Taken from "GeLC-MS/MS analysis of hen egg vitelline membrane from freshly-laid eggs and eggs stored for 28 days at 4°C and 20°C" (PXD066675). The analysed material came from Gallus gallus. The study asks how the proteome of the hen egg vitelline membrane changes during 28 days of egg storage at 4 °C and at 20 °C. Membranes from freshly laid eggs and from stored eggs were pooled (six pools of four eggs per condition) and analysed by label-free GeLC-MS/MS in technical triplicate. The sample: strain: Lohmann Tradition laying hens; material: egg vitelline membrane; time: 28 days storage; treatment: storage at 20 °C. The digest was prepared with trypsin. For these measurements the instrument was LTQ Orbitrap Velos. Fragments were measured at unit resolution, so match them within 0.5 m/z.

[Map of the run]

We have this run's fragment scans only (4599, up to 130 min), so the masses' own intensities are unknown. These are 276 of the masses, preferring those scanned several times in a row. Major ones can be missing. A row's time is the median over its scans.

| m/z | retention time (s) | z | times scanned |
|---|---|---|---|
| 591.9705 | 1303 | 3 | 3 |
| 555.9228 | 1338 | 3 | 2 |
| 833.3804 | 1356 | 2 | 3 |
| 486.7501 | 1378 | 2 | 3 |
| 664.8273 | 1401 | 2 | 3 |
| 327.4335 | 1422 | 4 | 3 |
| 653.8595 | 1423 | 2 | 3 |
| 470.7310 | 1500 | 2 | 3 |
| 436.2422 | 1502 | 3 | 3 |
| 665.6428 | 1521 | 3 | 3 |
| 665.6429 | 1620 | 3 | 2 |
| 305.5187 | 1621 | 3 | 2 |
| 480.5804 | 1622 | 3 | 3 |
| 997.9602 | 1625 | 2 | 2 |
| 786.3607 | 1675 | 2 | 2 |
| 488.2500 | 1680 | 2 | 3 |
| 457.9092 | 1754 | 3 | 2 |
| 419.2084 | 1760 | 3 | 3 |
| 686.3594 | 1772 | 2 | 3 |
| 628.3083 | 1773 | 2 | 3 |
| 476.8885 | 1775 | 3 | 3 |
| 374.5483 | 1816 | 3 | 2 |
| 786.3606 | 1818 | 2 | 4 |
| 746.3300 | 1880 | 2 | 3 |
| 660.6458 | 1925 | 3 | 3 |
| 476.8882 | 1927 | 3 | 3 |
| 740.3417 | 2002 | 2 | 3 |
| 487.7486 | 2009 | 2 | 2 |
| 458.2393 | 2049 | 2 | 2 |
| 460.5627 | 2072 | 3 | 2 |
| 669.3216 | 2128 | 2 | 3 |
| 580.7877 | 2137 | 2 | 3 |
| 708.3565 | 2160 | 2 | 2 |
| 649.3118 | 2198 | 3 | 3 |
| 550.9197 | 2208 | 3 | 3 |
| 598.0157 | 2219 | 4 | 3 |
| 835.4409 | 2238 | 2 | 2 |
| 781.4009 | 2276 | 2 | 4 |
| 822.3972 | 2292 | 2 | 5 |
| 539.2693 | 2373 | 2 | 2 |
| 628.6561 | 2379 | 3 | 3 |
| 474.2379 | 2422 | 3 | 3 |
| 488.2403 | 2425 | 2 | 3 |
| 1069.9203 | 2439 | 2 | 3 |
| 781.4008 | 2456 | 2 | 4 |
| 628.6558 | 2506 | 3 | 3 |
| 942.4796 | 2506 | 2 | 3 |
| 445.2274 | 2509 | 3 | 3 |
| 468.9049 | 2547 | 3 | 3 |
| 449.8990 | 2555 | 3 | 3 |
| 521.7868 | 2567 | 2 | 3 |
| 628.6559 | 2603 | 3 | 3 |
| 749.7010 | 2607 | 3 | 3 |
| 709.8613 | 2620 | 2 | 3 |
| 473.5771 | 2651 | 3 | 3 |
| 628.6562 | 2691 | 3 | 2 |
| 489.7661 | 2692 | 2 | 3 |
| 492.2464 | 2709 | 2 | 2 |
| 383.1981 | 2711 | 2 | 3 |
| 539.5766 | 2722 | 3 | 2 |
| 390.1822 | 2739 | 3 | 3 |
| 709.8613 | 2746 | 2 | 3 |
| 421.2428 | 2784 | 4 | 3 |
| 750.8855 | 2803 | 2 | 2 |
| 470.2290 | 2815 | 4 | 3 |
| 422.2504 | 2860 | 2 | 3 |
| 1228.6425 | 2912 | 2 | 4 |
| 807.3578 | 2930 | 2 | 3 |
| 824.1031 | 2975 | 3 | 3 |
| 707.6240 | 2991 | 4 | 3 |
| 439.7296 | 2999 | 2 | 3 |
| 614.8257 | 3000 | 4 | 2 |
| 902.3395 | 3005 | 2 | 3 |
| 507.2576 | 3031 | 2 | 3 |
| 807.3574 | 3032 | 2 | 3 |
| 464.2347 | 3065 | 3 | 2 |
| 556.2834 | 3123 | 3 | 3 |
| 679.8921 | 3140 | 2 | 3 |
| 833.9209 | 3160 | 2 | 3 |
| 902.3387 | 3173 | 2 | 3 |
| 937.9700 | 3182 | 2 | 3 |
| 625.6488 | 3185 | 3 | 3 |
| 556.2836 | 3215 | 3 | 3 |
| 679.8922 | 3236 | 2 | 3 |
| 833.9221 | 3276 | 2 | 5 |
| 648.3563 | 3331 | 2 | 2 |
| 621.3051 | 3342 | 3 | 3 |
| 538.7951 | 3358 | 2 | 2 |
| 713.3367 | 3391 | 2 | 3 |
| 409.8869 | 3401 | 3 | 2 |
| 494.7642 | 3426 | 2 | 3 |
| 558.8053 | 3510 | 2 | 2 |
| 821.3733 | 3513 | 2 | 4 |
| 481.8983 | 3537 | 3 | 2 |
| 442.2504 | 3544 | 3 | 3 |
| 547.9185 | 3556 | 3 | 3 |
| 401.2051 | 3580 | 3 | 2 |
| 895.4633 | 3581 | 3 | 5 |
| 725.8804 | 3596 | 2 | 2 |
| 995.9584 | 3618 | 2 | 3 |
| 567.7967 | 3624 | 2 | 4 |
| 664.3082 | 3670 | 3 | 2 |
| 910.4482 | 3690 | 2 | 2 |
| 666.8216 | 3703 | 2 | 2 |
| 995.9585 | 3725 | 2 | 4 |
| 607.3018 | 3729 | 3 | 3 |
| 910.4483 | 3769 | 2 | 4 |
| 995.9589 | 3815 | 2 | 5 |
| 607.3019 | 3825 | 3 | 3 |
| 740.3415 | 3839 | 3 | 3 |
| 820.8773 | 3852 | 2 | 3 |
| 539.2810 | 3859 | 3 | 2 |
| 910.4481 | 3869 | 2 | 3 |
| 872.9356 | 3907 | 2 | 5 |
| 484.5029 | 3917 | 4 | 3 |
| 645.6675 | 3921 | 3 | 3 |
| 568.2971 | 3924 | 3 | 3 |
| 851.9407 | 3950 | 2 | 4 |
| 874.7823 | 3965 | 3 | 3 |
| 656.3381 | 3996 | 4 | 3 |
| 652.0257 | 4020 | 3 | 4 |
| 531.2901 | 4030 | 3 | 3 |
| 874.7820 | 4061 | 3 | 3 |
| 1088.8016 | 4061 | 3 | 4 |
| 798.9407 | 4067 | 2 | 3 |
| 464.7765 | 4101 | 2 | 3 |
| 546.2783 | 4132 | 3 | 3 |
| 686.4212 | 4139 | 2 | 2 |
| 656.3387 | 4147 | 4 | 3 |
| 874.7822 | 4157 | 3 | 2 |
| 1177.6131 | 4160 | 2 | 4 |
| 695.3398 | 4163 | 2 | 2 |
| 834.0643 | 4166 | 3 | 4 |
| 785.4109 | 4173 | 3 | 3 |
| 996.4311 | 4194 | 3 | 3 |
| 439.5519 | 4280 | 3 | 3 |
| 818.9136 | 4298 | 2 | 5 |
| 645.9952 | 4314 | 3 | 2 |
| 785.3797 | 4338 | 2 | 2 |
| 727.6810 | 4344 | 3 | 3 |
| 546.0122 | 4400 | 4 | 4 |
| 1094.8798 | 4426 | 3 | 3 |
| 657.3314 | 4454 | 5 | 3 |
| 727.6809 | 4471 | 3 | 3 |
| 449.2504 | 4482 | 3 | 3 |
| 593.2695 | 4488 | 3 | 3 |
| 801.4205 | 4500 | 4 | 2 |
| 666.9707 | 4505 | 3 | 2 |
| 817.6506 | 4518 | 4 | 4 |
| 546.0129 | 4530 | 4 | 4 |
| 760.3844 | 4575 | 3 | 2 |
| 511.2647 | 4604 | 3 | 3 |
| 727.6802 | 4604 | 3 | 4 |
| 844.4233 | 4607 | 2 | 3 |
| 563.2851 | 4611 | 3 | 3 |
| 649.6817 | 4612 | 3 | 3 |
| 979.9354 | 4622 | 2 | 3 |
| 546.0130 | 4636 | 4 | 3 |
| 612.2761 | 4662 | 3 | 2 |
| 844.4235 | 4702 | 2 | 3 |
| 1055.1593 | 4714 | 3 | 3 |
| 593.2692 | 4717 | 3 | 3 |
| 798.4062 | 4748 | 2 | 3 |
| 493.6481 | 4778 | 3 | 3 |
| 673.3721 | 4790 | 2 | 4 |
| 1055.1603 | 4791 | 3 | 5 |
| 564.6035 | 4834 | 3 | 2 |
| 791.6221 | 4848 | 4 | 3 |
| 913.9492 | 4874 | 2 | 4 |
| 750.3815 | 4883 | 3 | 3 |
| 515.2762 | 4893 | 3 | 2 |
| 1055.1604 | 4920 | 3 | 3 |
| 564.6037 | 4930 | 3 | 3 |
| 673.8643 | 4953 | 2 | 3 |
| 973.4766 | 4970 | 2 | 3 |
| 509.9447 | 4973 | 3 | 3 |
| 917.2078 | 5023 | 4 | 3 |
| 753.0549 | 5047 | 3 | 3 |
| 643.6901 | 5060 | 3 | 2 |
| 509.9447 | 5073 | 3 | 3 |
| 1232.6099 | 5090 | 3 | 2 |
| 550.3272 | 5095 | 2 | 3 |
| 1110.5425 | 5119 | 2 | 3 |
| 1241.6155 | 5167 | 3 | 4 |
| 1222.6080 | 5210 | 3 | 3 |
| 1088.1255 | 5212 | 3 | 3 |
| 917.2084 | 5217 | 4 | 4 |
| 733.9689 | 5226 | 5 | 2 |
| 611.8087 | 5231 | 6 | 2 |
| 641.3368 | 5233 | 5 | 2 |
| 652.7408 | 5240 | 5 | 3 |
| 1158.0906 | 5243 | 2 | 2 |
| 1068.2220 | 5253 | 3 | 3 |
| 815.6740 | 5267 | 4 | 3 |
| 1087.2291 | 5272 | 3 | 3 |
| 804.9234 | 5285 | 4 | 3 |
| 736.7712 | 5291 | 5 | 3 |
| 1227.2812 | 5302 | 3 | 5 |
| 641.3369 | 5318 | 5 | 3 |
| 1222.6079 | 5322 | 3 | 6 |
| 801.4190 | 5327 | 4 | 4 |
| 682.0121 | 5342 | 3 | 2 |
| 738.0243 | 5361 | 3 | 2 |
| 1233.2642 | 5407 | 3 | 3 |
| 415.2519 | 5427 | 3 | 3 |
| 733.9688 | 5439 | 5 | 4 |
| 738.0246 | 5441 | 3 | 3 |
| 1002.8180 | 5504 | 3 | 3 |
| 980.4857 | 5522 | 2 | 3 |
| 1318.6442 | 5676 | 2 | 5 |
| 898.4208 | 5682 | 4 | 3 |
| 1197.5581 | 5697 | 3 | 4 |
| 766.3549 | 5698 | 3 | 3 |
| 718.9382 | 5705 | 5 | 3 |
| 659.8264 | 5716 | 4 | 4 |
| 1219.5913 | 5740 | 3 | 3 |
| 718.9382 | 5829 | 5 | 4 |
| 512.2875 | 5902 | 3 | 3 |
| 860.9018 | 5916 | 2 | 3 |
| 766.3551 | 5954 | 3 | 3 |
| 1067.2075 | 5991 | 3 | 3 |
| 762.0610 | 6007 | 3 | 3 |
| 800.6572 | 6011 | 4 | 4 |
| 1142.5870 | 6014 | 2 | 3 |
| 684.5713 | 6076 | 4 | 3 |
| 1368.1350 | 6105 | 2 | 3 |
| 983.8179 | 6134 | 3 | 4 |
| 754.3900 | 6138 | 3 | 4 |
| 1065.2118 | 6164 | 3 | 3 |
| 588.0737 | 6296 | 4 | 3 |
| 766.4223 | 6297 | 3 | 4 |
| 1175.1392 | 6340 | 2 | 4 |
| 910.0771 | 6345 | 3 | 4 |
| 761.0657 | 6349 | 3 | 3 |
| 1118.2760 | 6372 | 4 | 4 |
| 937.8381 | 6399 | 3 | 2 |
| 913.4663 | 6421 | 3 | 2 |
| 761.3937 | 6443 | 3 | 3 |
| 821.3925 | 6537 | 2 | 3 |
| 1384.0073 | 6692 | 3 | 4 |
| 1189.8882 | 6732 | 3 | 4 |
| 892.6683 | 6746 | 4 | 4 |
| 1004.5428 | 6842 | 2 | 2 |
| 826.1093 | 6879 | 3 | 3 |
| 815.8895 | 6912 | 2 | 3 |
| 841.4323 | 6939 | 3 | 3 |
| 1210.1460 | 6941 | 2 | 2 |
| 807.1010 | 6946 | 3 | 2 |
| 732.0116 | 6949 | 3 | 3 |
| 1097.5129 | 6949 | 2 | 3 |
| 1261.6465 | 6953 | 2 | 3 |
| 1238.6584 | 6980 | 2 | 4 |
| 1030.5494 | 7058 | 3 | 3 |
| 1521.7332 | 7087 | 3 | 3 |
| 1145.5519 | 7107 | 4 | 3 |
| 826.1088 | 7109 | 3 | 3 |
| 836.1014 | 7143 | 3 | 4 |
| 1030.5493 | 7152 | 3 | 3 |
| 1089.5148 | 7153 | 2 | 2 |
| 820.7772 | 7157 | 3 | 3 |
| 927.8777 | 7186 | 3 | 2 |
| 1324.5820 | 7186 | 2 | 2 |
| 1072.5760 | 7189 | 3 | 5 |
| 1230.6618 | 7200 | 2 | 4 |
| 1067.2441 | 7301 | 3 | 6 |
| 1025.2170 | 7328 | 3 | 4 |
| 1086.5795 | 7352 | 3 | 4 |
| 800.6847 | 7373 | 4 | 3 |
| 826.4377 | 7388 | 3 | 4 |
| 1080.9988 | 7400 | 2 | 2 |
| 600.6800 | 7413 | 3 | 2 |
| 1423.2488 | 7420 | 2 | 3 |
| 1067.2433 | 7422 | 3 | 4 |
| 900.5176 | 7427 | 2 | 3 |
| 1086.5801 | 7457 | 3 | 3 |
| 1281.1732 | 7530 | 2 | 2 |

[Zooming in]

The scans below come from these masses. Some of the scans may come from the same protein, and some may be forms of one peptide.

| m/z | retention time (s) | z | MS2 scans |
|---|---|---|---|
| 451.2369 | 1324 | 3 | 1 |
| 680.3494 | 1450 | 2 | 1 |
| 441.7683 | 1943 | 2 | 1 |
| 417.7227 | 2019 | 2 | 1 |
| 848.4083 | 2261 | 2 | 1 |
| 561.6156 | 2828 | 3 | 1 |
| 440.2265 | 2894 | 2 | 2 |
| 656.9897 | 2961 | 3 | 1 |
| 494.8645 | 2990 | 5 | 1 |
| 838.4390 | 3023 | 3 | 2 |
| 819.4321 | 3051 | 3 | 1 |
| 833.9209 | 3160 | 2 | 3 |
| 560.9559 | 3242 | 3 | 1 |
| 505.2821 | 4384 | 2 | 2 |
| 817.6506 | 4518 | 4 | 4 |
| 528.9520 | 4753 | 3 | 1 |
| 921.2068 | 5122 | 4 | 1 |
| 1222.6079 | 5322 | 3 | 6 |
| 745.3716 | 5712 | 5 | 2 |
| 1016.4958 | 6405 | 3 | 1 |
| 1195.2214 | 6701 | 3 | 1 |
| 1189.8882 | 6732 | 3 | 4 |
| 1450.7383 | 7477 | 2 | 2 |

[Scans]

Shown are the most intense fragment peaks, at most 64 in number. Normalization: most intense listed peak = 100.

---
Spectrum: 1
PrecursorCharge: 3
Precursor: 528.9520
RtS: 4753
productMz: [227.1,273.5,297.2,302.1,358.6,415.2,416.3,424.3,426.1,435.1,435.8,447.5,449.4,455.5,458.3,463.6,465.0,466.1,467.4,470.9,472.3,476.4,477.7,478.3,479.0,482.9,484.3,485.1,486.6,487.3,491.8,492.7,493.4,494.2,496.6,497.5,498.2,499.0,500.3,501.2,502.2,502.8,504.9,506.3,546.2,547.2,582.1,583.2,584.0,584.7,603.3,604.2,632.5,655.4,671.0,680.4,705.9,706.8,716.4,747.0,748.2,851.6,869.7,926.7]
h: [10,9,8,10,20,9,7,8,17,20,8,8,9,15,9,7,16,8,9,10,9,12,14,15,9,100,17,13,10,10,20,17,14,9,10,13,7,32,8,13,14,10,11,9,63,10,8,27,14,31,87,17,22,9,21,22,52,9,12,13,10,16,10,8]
Peak assignments: none
Putative peptide: unassigned

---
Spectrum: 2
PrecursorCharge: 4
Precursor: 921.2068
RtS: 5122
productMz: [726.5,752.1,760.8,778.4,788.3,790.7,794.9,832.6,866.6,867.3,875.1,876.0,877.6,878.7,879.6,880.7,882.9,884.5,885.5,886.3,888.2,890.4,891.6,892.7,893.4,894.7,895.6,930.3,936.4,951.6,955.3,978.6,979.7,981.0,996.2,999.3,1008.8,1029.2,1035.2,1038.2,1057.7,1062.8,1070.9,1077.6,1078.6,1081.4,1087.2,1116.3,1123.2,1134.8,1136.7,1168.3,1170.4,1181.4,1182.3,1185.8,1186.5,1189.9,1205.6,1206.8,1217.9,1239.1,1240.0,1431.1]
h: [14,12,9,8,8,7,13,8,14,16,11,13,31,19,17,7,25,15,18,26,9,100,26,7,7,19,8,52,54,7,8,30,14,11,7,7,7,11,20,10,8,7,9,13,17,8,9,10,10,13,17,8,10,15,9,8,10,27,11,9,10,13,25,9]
Peak assignments: y7 877.6, y8 978.6, b23²⁺ 1189.9, y7 13C 878.7, b14²⁺ 726.5, y8 13C 979.7, b24²⁺ 1239.1, y9 1077.6, y10 1205.6, y20²⁺ 1116.3
Putative peptide: HSSLNAAHNTVTFAAGLH[Oxidation]EC[Carbamidomethyl]GSVVQVTPDTLIYR [30%]; anything else [70%]

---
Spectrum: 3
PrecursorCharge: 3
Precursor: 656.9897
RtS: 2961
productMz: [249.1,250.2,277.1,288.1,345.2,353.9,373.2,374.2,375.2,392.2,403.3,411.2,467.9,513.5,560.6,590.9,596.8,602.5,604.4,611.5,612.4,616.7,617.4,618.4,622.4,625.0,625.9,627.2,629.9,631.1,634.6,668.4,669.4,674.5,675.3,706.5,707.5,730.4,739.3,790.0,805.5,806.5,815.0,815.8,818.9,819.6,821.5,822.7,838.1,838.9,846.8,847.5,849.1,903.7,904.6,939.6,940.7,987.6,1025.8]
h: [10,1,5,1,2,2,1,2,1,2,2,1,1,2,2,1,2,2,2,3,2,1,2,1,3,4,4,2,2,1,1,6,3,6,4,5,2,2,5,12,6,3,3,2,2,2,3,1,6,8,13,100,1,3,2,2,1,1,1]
Peak assignments: y15²⁺ 846.8, a2 249.1, b15²⁺ 838.9, y12²⁺ 674.5, y6 706.5, y13²⁺ 739.3, y11²⁺ 625.0, b5 622.4, y7 821.5, y6²⁺ 353.9, y6 13C 707.5, y7 13C 822.7
Putative peptide: YIDTEVENAIN[Deamidated]GVKQM[Oxidation]K [90%]; YIDTEVENAINGVKQ[Deamidated]M[Oxidation]K [5%]
Too few site-determining ions to place the modification firmly.

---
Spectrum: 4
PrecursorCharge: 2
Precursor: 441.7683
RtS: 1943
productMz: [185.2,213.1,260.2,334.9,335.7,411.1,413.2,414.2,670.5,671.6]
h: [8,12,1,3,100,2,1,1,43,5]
Peak assignments: y6²⁺ 335.7, y6 670.5, b2 213.1, a2 185.2, y6 13C 671.6, y2 260.2
Putative peptide: LVPPSELK [70%]; anything else [30%]

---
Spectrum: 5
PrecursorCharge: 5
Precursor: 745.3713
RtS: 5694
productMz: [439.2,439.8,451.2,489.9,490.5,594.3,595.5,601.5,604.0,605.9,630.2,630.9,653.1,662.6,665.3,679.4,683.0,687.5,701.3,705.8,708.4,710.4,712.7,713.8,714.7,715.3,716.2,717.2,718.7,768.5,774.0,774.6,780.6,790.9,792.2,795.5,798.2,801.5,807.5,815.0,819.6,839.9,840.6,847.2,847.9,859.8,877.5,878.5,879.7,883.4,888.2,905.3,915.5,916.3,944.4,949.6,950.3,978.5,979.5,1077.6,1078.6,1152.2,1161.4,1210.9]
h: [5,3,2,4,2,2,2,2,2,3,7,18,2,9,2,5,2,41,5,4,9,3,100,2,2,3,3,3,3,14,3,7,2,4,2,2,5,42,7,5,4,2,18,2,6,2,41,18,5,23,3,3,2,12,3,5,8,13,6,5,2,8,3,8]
Peak assignments: none
Putative peptide: none found

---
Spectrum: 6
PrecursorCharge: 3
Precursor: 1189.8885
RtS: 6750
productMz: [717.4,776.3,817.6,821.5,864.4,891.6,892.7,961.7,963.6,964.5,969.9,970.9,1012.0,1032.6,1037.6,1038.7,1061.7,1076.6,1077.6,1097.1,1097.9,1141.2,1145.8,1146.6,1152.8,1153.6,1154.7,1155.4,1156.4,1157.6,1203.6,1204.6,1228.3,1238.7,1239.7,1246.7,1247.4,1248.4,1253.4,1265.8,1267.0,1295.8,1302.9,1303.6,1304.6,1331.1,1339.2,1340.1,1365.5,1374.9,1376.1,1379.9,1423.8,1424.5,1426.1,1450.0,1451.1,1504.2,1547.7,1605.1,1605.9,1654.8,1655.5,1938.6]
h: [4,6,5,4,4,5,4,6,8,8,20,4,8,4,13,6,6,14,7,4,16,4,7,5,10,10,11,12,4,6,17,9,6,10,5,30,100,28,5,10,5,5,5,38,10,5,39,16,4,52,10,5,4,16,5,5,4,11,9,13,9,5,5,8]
Peak assignments: y23²⁺ 1246.7, b19-H2O²⁺ 969.9, b10 1076.6, y30²⁺ 1605.1, y9 1037.6, y21²⁺ 1154.7, y10 1152.8, y11 1265.8, y29²⁺ 1547.7, b9 963.6, b10 13C 1077.6, y7 776.3, y9 13C 1038.7, y13 1450.0, y11 13C 1267.0, y27²⁺ 1423.8, y13 13C 1451.1, y20²⁺ 1097.1, b7 821.5
Putative peptide: LFVDSC[Carbamidomethyl]VAALSPDGDSSPHYAIIDFNGC[Carbamidomethyl]LVDGR [90%]

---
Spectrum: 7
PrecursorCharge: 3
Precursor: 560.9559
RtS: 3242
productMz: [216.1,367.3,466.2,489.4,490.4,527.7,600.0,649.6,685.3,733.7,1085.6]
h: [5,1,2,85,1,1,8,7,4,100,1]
Peak assignments: y12²⁺ 733.7, y12³⁺ 489.4, y9²⁺ 600.0, y10²⁺ 649.6, b2 216.1, y11²⁺ 685.3, y8 1085.6
Putative peptide: TNPAVIPIEC[Propionamide]HYPR [35%]; anything else [65%]

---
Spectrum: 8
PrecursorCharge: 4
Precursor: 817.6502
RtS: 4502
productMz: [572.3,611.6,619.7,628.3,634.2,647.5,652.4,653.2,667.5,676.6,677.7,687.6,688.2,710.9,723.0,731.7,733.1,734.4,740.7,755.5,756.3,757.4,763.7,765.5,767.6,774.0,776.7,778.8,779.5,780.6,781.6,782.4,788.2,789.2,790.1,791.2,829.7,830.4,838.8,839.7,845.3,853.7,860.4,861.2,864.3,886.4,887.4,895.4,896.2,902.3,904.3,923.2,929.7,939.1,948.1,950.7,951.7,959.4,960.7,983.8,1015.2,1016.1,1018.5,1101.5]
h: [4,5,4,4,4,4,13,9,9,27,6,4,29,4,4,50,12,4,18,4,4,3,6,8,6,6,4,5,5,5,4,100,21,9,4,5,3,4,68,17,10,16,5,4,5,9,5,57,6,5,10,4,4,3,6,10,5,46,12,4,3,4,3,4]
Peak assignments: y14²⁺ 782.4, y15²⁺ 838.8, y16²⁺ 895.4, y17²⁺ 959.4, y12²⁺ 688.2, b13²⁺ 676.6, b14²⁺ 740.7, b16²⁺ 853.7, y11²⁺ 652.4, b17²⁺ 904.3
Putative peptide: ADLHVDM[Oxidation]GPDGNLQLLTSAC[Carbamidomethyl]RPTVQAQSTR [90%]

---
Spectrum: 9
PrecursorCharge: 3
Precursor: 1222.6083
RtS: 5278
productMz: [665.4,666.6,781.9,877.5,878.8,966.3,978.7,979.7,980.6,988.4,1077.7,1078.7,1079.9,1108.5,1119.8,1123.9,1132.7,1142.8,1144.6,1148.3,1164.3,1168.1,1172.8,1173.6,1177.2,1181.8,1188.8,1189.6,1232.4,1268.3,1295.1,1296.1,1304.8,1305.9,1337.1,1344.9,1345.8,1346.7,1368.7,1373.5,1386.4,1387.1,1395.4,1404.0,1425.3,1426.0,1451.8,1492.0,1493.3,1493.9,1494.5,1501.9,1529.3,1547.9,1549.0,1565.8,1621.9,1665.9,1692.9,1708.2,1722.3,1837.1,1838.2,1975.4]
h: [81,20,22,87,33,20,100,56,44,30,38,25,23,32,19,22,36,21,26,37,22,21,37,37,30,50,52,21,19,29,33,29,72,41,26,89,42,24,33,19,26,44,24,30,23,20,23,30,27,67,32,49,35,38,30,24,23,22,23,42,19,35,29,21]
Peak assignments: y8 978.7, b26²⁺ 1344.9, y7 877.5, y5 665.4, y11 1304.8, y8 13C 979.7, b23²⁺ 1181.8, y15 1708.2, y11 13C 1305.9, y14 1547.9, y9 1077.7, y32³⁺ 1148.3, b23-H2O²⁺ 1172.8, b11 1132.7, y16 1837.1, b25²⁺ 1295.1, y20²⁺ 1108.5, y33³⁺ 1177.2, y12 1404.0, y14 13C 1549.0, y16 13C 1838.2, b27-H2O²⁺ 1386.4, y9 13C 1078.7, b27²⁺ 1395.4, b17 1692.9, b14 1451.8
Putative peptide: HSSLNAAHNTVTFAAGLHEC[Carbamidomethyl]GSVVQVTPDTLIYR [90%]

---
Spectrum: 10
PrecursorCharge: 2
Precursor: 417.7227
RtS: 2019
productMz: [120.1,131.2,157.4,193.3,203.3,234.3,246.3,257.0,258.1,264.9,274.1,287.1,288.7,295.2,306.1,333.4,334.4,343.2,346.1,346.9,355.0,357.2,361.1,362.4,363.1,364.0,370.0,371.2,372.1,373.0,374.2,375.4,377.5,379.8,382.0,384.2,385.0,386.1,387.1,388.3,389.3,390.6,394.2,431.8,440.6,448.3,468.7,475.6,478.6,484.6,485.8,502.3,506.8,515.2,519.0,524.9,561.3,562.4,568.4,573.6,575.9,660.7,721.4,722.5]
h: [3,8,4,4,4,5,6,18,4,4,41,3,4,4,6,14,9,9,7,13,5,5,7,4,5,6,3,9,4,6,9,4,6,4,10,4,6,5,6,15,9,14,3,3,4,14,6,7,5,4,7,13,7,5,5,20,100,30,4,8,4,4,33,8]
Peak assignments: y5 561.3, b2 274.1, y6 721.4, y5 13C 562.4, y3 333.4, y4 448.3, b4 502.3, y6 13C 722.5, y2 234.3
Putative peptide: LC[Carbamidomethyl]LDVSK [98%]

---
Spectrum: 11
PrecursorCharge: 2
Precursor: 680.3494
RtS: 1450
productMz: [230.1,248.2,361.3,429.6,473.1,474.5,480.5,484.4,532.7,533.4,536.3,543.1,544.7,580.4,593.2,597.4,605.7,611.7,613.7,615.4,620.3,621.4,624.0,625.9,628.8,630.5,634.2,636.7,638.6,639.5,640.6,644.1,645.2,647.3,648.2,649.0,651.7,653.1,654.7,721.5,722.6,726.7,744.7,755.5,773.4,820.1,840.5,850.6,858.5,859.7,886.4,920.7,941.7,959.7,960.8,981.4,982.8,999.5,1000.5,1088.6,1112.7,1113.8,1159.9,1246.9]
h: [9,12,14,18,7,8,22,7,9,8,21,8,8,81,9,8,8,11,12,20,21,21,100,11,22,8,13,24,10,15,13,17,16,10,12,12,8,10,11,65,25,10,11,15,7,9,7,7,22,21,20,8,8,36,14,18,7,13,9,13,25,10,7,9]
Peak assignments: y11²⁺ 624.0, y10²⁺ 580.4, y6 721.5, y8 959.7, y6 13C 722.6, b10 1112.7, y8²⁺ 480.5, y7 858.5, b8 886.4, b6 639.5, y8 13C 960.8, y3 361.3, b9 999.5, y9 1088.6, y2 248.2, b10 13C 1113.8, b9 13C 1000.5, y4 474.5, y7-H2O 840.5, b5-H2O 484.4
Putative peptide: ISAETHC[Carbamidomethyl]SILTK [99%]

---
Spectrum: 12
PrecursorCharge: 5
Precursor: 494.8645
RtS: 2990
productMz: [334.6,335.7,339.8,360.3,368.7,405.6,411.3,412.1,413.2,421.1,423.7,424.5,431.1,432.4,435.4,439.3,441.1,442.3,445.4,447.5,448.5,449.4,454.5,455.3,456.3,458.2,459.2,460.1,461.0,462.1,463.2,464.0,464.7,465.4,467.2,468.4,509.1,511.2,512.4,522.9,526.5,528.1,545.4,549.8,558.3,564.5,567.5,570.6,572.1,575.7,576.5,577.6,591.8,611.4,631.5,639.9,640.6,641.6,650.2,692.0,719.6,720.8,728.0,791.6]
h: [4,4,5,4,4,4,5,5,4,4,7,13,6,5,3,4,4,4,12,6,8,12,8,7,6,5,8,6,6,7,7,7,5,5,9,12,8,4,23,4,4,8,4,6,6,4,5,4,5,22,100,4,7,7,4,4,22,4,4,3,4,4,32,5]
Peak assignments: y10²⁺ 576.5, y4 512.4, y11²⁺ 640.6, b10²⁺ 445.4, b11²⁺ 509.1, y5 611.4, y3 411.3
Putative peptide: AVAGSHPVAVQC[Propionamide]QEAQLVVTVHR [35%]; anything else [65%]

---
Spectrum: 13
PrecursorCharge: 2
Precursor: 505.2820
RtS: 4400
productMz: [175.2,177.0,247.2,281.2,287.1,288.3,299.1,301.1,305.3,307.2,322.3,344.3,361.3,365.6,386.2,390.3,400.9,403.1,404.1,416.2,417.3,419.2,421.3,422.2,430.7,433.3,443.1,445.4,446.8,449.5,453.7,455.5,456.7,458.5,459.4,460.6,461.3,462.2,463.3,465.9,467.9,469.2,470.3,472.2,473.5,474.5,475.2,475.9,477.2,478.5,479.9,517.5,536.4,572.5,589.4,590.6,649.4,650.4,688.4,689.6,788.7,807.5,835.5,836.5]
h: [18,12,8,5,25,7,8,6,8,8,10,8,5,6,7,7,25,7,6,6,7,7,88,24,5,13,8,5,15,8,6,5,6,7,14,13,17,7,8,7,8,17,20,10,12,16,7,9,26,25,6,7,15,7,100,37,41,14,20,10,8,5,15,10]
Peak assignments: b4 589.4, y3 421.3, y5 649.4, y3 13C 422.2, b5 688.4, y1 175.2, b3 474.5, y4 536.4, b6 835.5, y5 13C 650.4, b5 13C 689.6, y2 322.3, b6 13C 836.5, b2-NH3 344.3, a6 807.5, b2 361.3
Putative peptide: [Carbamidomethyl]-FRIDVFR [85%]; anything else [15%]

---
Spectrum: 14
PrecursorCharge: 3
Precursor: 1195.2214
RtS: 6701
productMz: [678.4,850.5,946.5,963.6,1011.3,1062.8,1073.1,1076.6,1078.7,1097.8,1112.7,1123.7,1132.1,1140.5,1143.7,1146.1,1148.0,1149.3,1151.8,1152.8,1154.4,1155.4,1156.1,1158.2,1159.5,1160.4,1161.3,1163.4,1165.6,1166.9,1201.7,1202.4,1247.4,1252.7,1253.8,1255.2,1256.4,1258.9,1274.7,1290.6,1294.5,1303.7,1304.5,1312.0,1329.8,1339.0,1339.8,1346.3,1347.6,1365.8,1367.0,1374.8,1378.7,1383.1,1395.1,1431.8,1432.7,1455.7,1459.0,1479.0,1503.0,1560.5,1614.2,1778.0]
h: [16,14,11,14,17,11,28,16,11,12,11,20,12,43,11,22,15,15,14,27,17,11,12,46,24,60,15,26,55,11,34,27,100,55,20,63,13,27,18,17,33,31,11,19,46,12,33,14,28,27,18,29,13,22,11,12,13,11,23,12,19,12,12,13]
Peak assignments: none
Putative peptide: no reliable match

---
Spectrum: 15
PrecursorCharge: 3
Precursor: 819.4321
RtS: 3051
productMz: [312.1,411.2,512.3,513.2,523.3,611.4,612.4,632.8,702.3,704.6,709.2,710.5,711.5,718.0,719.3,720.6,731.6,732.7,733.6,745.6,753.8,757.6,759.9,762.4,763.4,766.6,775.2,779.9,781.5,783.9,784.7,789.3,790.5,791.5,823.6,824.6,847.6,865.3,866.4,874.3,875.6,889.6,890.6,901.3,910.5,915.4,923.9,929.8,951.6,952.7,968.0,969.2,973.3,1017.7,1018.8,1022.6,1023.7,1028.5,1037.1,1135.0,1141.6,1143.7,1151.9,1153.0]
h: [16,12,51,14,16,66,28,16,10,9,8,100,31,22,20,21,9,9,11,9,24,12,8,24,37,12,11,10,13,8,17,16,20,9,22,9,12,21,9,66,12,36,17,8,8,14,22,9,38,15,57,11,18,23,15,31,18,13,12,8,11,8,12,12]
Peak assignments: y6 710.5, y5 611.4, b17²⁺ 874.3, y17²⁺ 968.0, y4 512.3, y8 951.6, b10 889.6, y9 1022.6, y6 13C 711.5, y5 13C 612.4, b15²⁺ 753.8, b11 1017.7, y7 823.6, b18²⁺ 923.9, b14²⁺ 718.0, y12²⁺ 720.6, b8 719.3, b9 790.5, b19²⁺ 973.3, b10 13C 890.6, y13²⁺ 784.7, y2 312.1, b6 523.3, y8 13C 952.7, b11 13C 1018.8, y4 13C 513.2, y3 411.2, y10 1151.9, b22²⁺ 1141.6, b9 13C 791.5, y7 13C 824.6, y21²⁺ 1143.7
Putative peptide: AVAGSHPVAVQC[Carbamidomethyl]QEAQLVVTVHR [99%]

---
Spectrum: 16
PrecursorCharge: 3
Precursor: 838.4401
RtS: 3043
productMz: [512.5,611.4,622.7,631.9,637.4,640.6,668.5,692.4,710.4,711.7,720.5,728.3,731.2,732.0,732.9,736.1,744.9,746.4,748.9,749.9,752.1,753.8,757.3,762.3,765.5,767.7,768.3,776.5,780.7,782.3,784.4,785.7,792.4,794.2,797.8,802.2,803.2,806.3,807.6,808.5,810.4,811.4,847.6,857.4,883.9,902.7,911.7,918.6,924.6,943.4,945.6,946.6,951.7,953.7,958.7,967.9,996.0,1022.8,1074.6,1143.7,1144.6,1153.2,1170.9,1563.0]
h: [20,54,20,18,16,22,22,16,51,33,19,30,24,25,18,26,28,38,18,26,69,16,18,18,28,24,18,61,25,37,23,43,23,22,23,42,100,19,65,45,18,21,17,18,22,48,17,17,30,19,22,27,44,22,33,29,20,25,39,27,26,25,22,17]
Peak assignments: b8 776.5, y5 611.4, y6 710.4, b17²⁺ 902.7, y8 951.7, b11 1074.6, b14²⁺ 746.4, b15²⁺ 782.3, y17²⁺ 967.9, y21²⁺ 1143.7, b10 946.6, y13²⁺ 784.4, y11²⁺ 640.6, y4 512.5, y12²⁺ or y19³⁺ 720.5, b9 847.6, a10 918.6
Putative peptide: [Carbamidomethyl]-AVAGSHPVAVQC[Carbamidomethyl]QEAQLVVTVHR [50%]; AVAGSH[Carbamidomethyl]PVAVQC[Carbamidomethyl]QEAQLVVTVHR [15%]; anything else [35%]
Too few site-determining ions to place the modification firmly.

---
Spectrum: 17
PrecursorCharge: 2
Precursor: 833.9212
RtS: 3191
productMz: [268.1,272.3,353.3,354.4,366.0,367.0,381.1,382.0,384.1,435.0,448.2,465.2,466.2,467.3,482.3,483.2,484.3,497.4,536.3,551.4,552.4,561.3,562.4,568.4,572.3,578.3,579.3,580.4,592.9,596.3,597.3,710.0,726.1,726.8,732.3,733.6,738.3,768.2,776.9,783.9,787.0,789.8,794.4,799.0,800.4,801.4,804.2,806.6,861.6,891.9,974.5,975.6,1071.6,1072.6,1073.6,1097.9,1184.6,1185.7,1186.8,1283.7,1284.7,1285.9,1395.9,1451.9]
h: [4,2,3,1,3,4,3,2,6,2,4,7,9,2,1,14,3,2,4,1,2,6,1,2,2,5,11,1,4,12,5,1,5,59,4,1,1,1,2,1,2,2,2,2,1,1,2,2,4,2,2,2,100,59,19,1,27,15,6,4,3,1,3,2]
Peak assignments: y8 1071.6, y12²⁺ 726.8, y8 13C 1072.6, y9 1184.6, y9 13C 1185.7, b5 483.2, b6 596.3, b6-NH3 579.3, b5-NH3 466.2, b5-H2O 465.2, b4 384.1, b6 13C 597.3, b6-H2O 578.3, y9²⁺ 592.9, y5 732.3, y10 1283.7, b4-NH3 367.0, y8²⁺ 536.3, b5 13C 484.3, y10 13C 1284.7, b5-NH3 13C 467.3, a6 568.4, y4 572.3, b6-NH3 13C 580.4
Putative peptide: TNPAVIPIEC[Carbamidomethyl]HYPR [99%]

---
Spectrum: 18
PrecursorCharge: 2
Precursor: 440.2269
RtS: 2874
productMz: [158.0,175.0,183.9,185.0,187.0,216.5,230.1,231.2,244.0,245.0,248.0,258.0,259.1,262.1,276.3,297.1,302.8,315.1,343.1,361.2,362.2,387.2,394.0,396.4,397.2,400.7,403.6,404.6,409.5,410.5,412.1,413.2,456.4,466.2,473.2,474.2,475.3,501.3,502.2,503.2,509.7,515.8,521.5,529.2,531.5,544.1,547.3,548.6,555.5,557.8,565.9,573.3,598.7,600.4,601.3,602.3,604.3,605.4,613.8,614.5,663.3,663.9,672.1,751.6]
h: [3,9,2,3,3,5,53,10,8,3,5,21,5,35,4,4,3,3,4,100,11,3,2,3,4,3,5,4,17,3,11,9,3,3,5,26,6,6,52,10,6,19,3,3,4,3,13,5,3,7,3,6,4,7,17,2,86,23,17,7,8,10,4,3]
Peak assignments: y3 361.2, y5 604.3, b4-NH3 502.2, y2 262.1, y5 13C 605.4, b2-H2O 258.0, b5-NH3 601.3, y4 547.3, y3 13C 362.2, b4-NH3 13C 503.2, y1 175.0, y2-H2O 244.0, b4-H2O 501.3, a2 248.0, y4-H2O 529.2, b3-H2O 315.1, b5-NH3 13C 602.3
Putative peptide: QFGWVSR [99%]

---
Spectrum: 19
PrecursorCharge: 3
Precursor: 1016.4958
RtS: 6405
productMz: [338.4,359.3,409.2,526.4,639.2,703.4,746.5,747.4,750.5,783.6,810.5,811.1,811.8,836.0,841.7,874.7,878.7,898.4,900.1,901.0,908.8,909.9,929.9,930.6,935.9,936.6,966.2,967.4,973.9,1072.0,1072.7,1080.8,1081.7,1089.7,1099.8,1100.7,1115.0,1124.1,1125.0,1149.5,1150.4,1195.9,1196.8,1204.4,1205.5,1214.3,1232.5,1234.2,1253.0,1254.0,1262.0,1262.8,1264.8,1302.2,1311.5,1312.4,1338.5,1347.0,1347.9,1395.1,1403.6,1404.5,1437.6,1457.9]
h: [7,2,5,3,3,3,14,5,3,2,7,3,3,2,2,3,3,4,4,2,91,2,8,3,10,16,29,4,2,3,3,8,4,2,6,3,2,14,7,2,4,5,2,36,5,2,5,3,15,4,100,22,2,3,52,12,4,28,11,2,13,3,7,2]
Peak assignments: y21²⁺ 1262.0, y15²⁺ 908.8, y22²⁺ or b12-H2O 1311.5, y20²⁺ 1204.4, y16²⁺ 966.2, y23²⁺ 1347.0, y21-H2O²⁺ or y21-NH3²⁺ 1253.0, y12²⁺ 746.5, y19²⁺ 1124.1, y24²⁺ 1403.6, y24³⁺ 935.9, y18²⁺ 1080.8, y24-H2O³⁺ 929.9, y13²⁺ 810.5, b11 1232.5, b4-H2O 409.2, y6 750.5, b5 526.4, y3 359.3
Putative peptide: EILAVDC[Carbamidomethyl]SQTDPVQSQLREQFEDALR [99%]

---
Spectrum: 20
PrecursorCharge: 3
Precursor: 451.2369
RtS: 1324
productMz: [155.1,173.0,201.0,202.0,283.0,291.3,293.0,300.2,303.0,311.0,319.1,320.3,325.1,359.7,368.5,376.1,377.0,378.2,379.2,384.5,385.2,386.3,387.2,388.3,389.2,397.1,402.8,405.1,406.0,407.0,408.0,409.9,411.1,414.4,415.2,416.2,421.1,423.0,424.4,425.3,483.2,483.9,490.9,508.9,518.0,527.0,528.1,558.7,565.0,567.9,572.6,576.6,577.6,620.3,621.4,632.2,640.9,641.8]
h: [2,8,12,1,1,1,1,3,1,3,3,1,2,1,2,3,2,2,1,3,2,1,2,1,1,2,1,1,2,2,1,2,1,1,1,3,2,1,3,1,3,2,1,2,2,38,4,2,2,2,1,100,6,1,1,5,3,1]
Peak assignments: y10²⁺ 576.6, y9²⁺ 527.0, b2 201.0, a2 173.0, y11²⁺ 640.9, y8²⁺ 483.2, y3 385.2
Putative peptide: AEVSTENHVPLR [99%]

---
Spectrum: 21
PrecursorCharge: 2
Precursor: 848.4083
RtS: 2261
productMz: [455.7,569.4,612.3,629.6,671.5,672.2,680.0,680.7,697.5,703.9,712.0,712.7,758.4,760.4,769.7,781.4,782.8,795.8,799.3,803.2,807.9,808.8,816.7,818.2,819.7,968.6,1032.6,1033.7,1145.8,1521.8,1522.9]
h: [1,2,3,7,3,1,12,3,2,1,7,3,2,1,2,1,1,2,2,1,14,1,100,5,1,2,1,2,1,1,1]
Peak assignments: y12²⁺ 712.0, y5-NH3 612.3, y13²⁺ 769.7, y6 758.4, b14 1521.8
Putative peptide: ASDLFLGSM[Oxidation]EPSRNR [90%]

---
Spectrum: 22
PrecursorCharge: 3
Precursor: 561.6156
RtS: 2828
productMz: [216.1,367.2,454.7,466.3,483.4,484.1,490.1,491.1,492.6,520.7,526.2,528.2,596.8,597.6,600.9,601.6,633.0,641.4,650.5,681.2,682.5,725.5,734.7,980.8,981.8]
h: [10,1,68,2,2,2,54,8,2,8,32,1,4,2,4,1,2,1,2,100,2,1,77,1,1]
Peak assignments: y12²⁺ 734.7, y12³⁺ 490.1, b2 216.1, y9²⁺ 600.9, y10²⁺ 650.5, b5-NH3 466.3, b5 483.4
Putative peptide: TNPAVIPIEC[Carbamidomethyl]H[Oxidation]YPR [15%]; TNPAVIPIEC[Carbamidomethyl]HYP[Oxidation]R [10%]; TNPAVIP[Oxidation]IEC[Carbamidomethyl]HYPR [10%]; anything else [65%]
Too few site-determining ions to place the modification firmly.

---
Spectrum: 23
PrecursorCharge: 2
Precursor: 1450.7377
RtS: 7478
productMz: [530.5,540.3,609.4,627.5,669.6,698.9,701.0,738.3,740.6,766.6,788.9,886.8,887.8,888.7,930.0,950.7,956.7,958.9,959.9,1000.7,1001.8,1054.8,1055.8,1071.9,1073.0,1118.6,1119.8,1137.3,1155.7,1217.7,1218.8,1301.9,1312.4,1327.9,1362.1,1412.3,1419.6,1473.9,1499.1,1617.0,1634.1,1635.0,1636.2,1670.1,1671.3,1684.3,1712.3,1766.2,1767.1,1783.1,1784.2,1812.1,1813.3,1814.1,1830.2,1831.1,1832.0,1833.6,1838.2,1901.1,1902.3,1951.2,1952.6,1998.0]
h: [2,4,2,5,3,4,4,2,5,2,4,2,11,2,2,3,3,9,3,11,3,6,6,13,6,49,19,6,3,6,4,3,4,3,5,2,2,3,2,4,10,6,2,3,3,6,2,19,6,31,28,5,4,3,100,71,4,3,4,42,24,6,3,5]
Peak assignments: y15 1830.2, y15 13C 1831.1, y9 1118.6, y16 1901.1, b16 1783.1, b16 13C 1784.2, y16 13C 1902.3, b16-NH3 1766.2, y9 13C 1119.8, b10 1071.9, b8 887.8, b9 1000.7, y13 1634.1, y13 13C 1635.0, b15 1684.3, y10 1217.7, b10 13C 1073.0, b16-NH3 13C 1767.1, b18 1951.2, b7 740.6, b6 627.5, y15-H2O 1812.1, y10 13C 1218.8, y13-NH3 1617.0, y15-H2O 13C 1813.3, y12 1473.9, b9 13C 1001.8, y11-H2O 1327.9, y7 950.7, b6-H2O 609.4, b8 13C 888.7
Putative peptide: AALLEELFLAPVC[Carbamidomethyl]QQVPAWM[Oxidation]DDVLR [90%]

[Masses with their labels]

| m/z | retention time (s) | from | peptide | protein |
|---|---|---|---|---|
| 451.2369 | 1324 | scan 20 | AEVSTENHVPLR | ZP3 |
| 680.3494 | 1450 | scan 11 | ISAETHC[Carbamidomethyl]SILTK | MUC6 |
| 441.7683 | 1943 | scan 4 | LVPPSELK (uncertain) | CLU, if the peptide is right |
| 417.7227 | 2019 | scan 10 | LC[Carbamidomethyl]LDVSK | OvoglobulinG2 type AA (I0J172) |
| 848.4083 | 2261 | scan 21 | ASDLFLGSM[Oxidation]EPSRNR | OvoglobulinG2 type AA (I0J172) |
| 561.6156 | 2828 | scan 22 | TNPAVIPIEC[Carbamidomethyl]H[Oxidation]YPR (only a guess) | ZP3, if the peptide is right |
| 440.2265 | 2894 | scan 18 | QFGWVSR | CLU |
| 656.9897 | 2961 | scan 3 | YIDTEVENAIN[Deamidated]GVKQM[Oxidation]K (site uncertain) | CLU |
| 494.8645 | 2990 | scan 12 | AVAGSHPVAVQC[Propionamide]QEAQLVVTVHR (only a guess) | ZP3, if the peptide is right |
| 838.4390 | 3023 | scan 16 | [Carbamidomethyl]-AVAGSHPVAVQC[Carbamidomethyl]QEAQLVVTVHR (only a guess) | ZP3, if the peptide is right |
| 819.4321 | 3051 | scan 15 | AVAGSHPVAVQC[Carbamidomethyl]QEAQLVVTVHR | ZP3 |
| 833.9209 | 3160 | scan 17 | TNPAVIPIEC[Carbamidomethyl]HYPR | ZP3 |
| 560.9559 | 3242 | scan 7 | TNPAVIPIEC[Propionamide]HYPR (only a guess) | ZP3, if the peptide is right |
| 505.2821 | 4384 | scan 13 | [Carbamidomethyl]-FRIDVFR | ZP3 |
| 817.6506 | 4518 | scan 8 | ADLHVDM[Oxidation]GPDGNLQLLTSAC[Carbamidomethyl]RPTVQAQSTR | OvoglobulinG2 type AA (I0J172) |
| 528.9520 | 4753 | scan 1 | unlabelled | - |
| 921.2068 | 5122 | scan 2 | HSSLNAAHNTVTFAAGLH[Oxidation]EC[Carbamidomethyl]GSVVQVTPDTLIYR (only a guess) | ZP3, if the peptide is right |
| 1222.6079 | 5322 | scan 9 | HSSLNAAHNTVTFAAGLHEC[Carbamidomethyl]GSVVQVTPDTLIYR | ZP3 |
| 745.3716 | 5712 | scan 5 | unlabelled | - |
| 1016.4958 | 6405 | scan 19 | EILAVDC[Carbamidomethyl]SQTDPVQSQLREQFEDALR | CLU |
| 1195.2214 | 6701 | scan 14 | unlabelled | - |
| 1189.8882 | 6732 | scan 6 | LFVDSC[Carbamidomethyl]VAALSPDGDSSPHYAIIDFNGC[Carbamidomethyl]LVDGR | ZP3 |
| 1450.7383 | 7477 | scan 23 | AALLEELFLAPVC[Carbamidomethyl]QQVPAWM[Oxidation]DDVLR | OvoglobulinG2 type AA (I0J172) |

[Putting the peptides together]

- Scans 3, 18 and 19: 3 peptides of Clusterin (CLU, A0A8V0Y0J2). These scans cover residues 92-108, 360-385 and 418-424 of its 503 residues. Scan 4 may belong here too.
- Scans 6, 9, 13, 15, 17 and 20: 6 peptides of Zona pellucida sperm-binding protein 3 (ZP3, P79762). These scans cover residues 47-69, 92-125, 143-156, 212-256 and 276-282 of its 437 residues. Scans 2, 7, 12, 16 and 22 may belong here too.
- Scans 8, 10, 21 and 23: 4 peptides of OvoglobulinG2 type AA (G2, I0J172). These scans cover residues 52-66, 111-140, 160-166 and 377-401 of its 439 residues.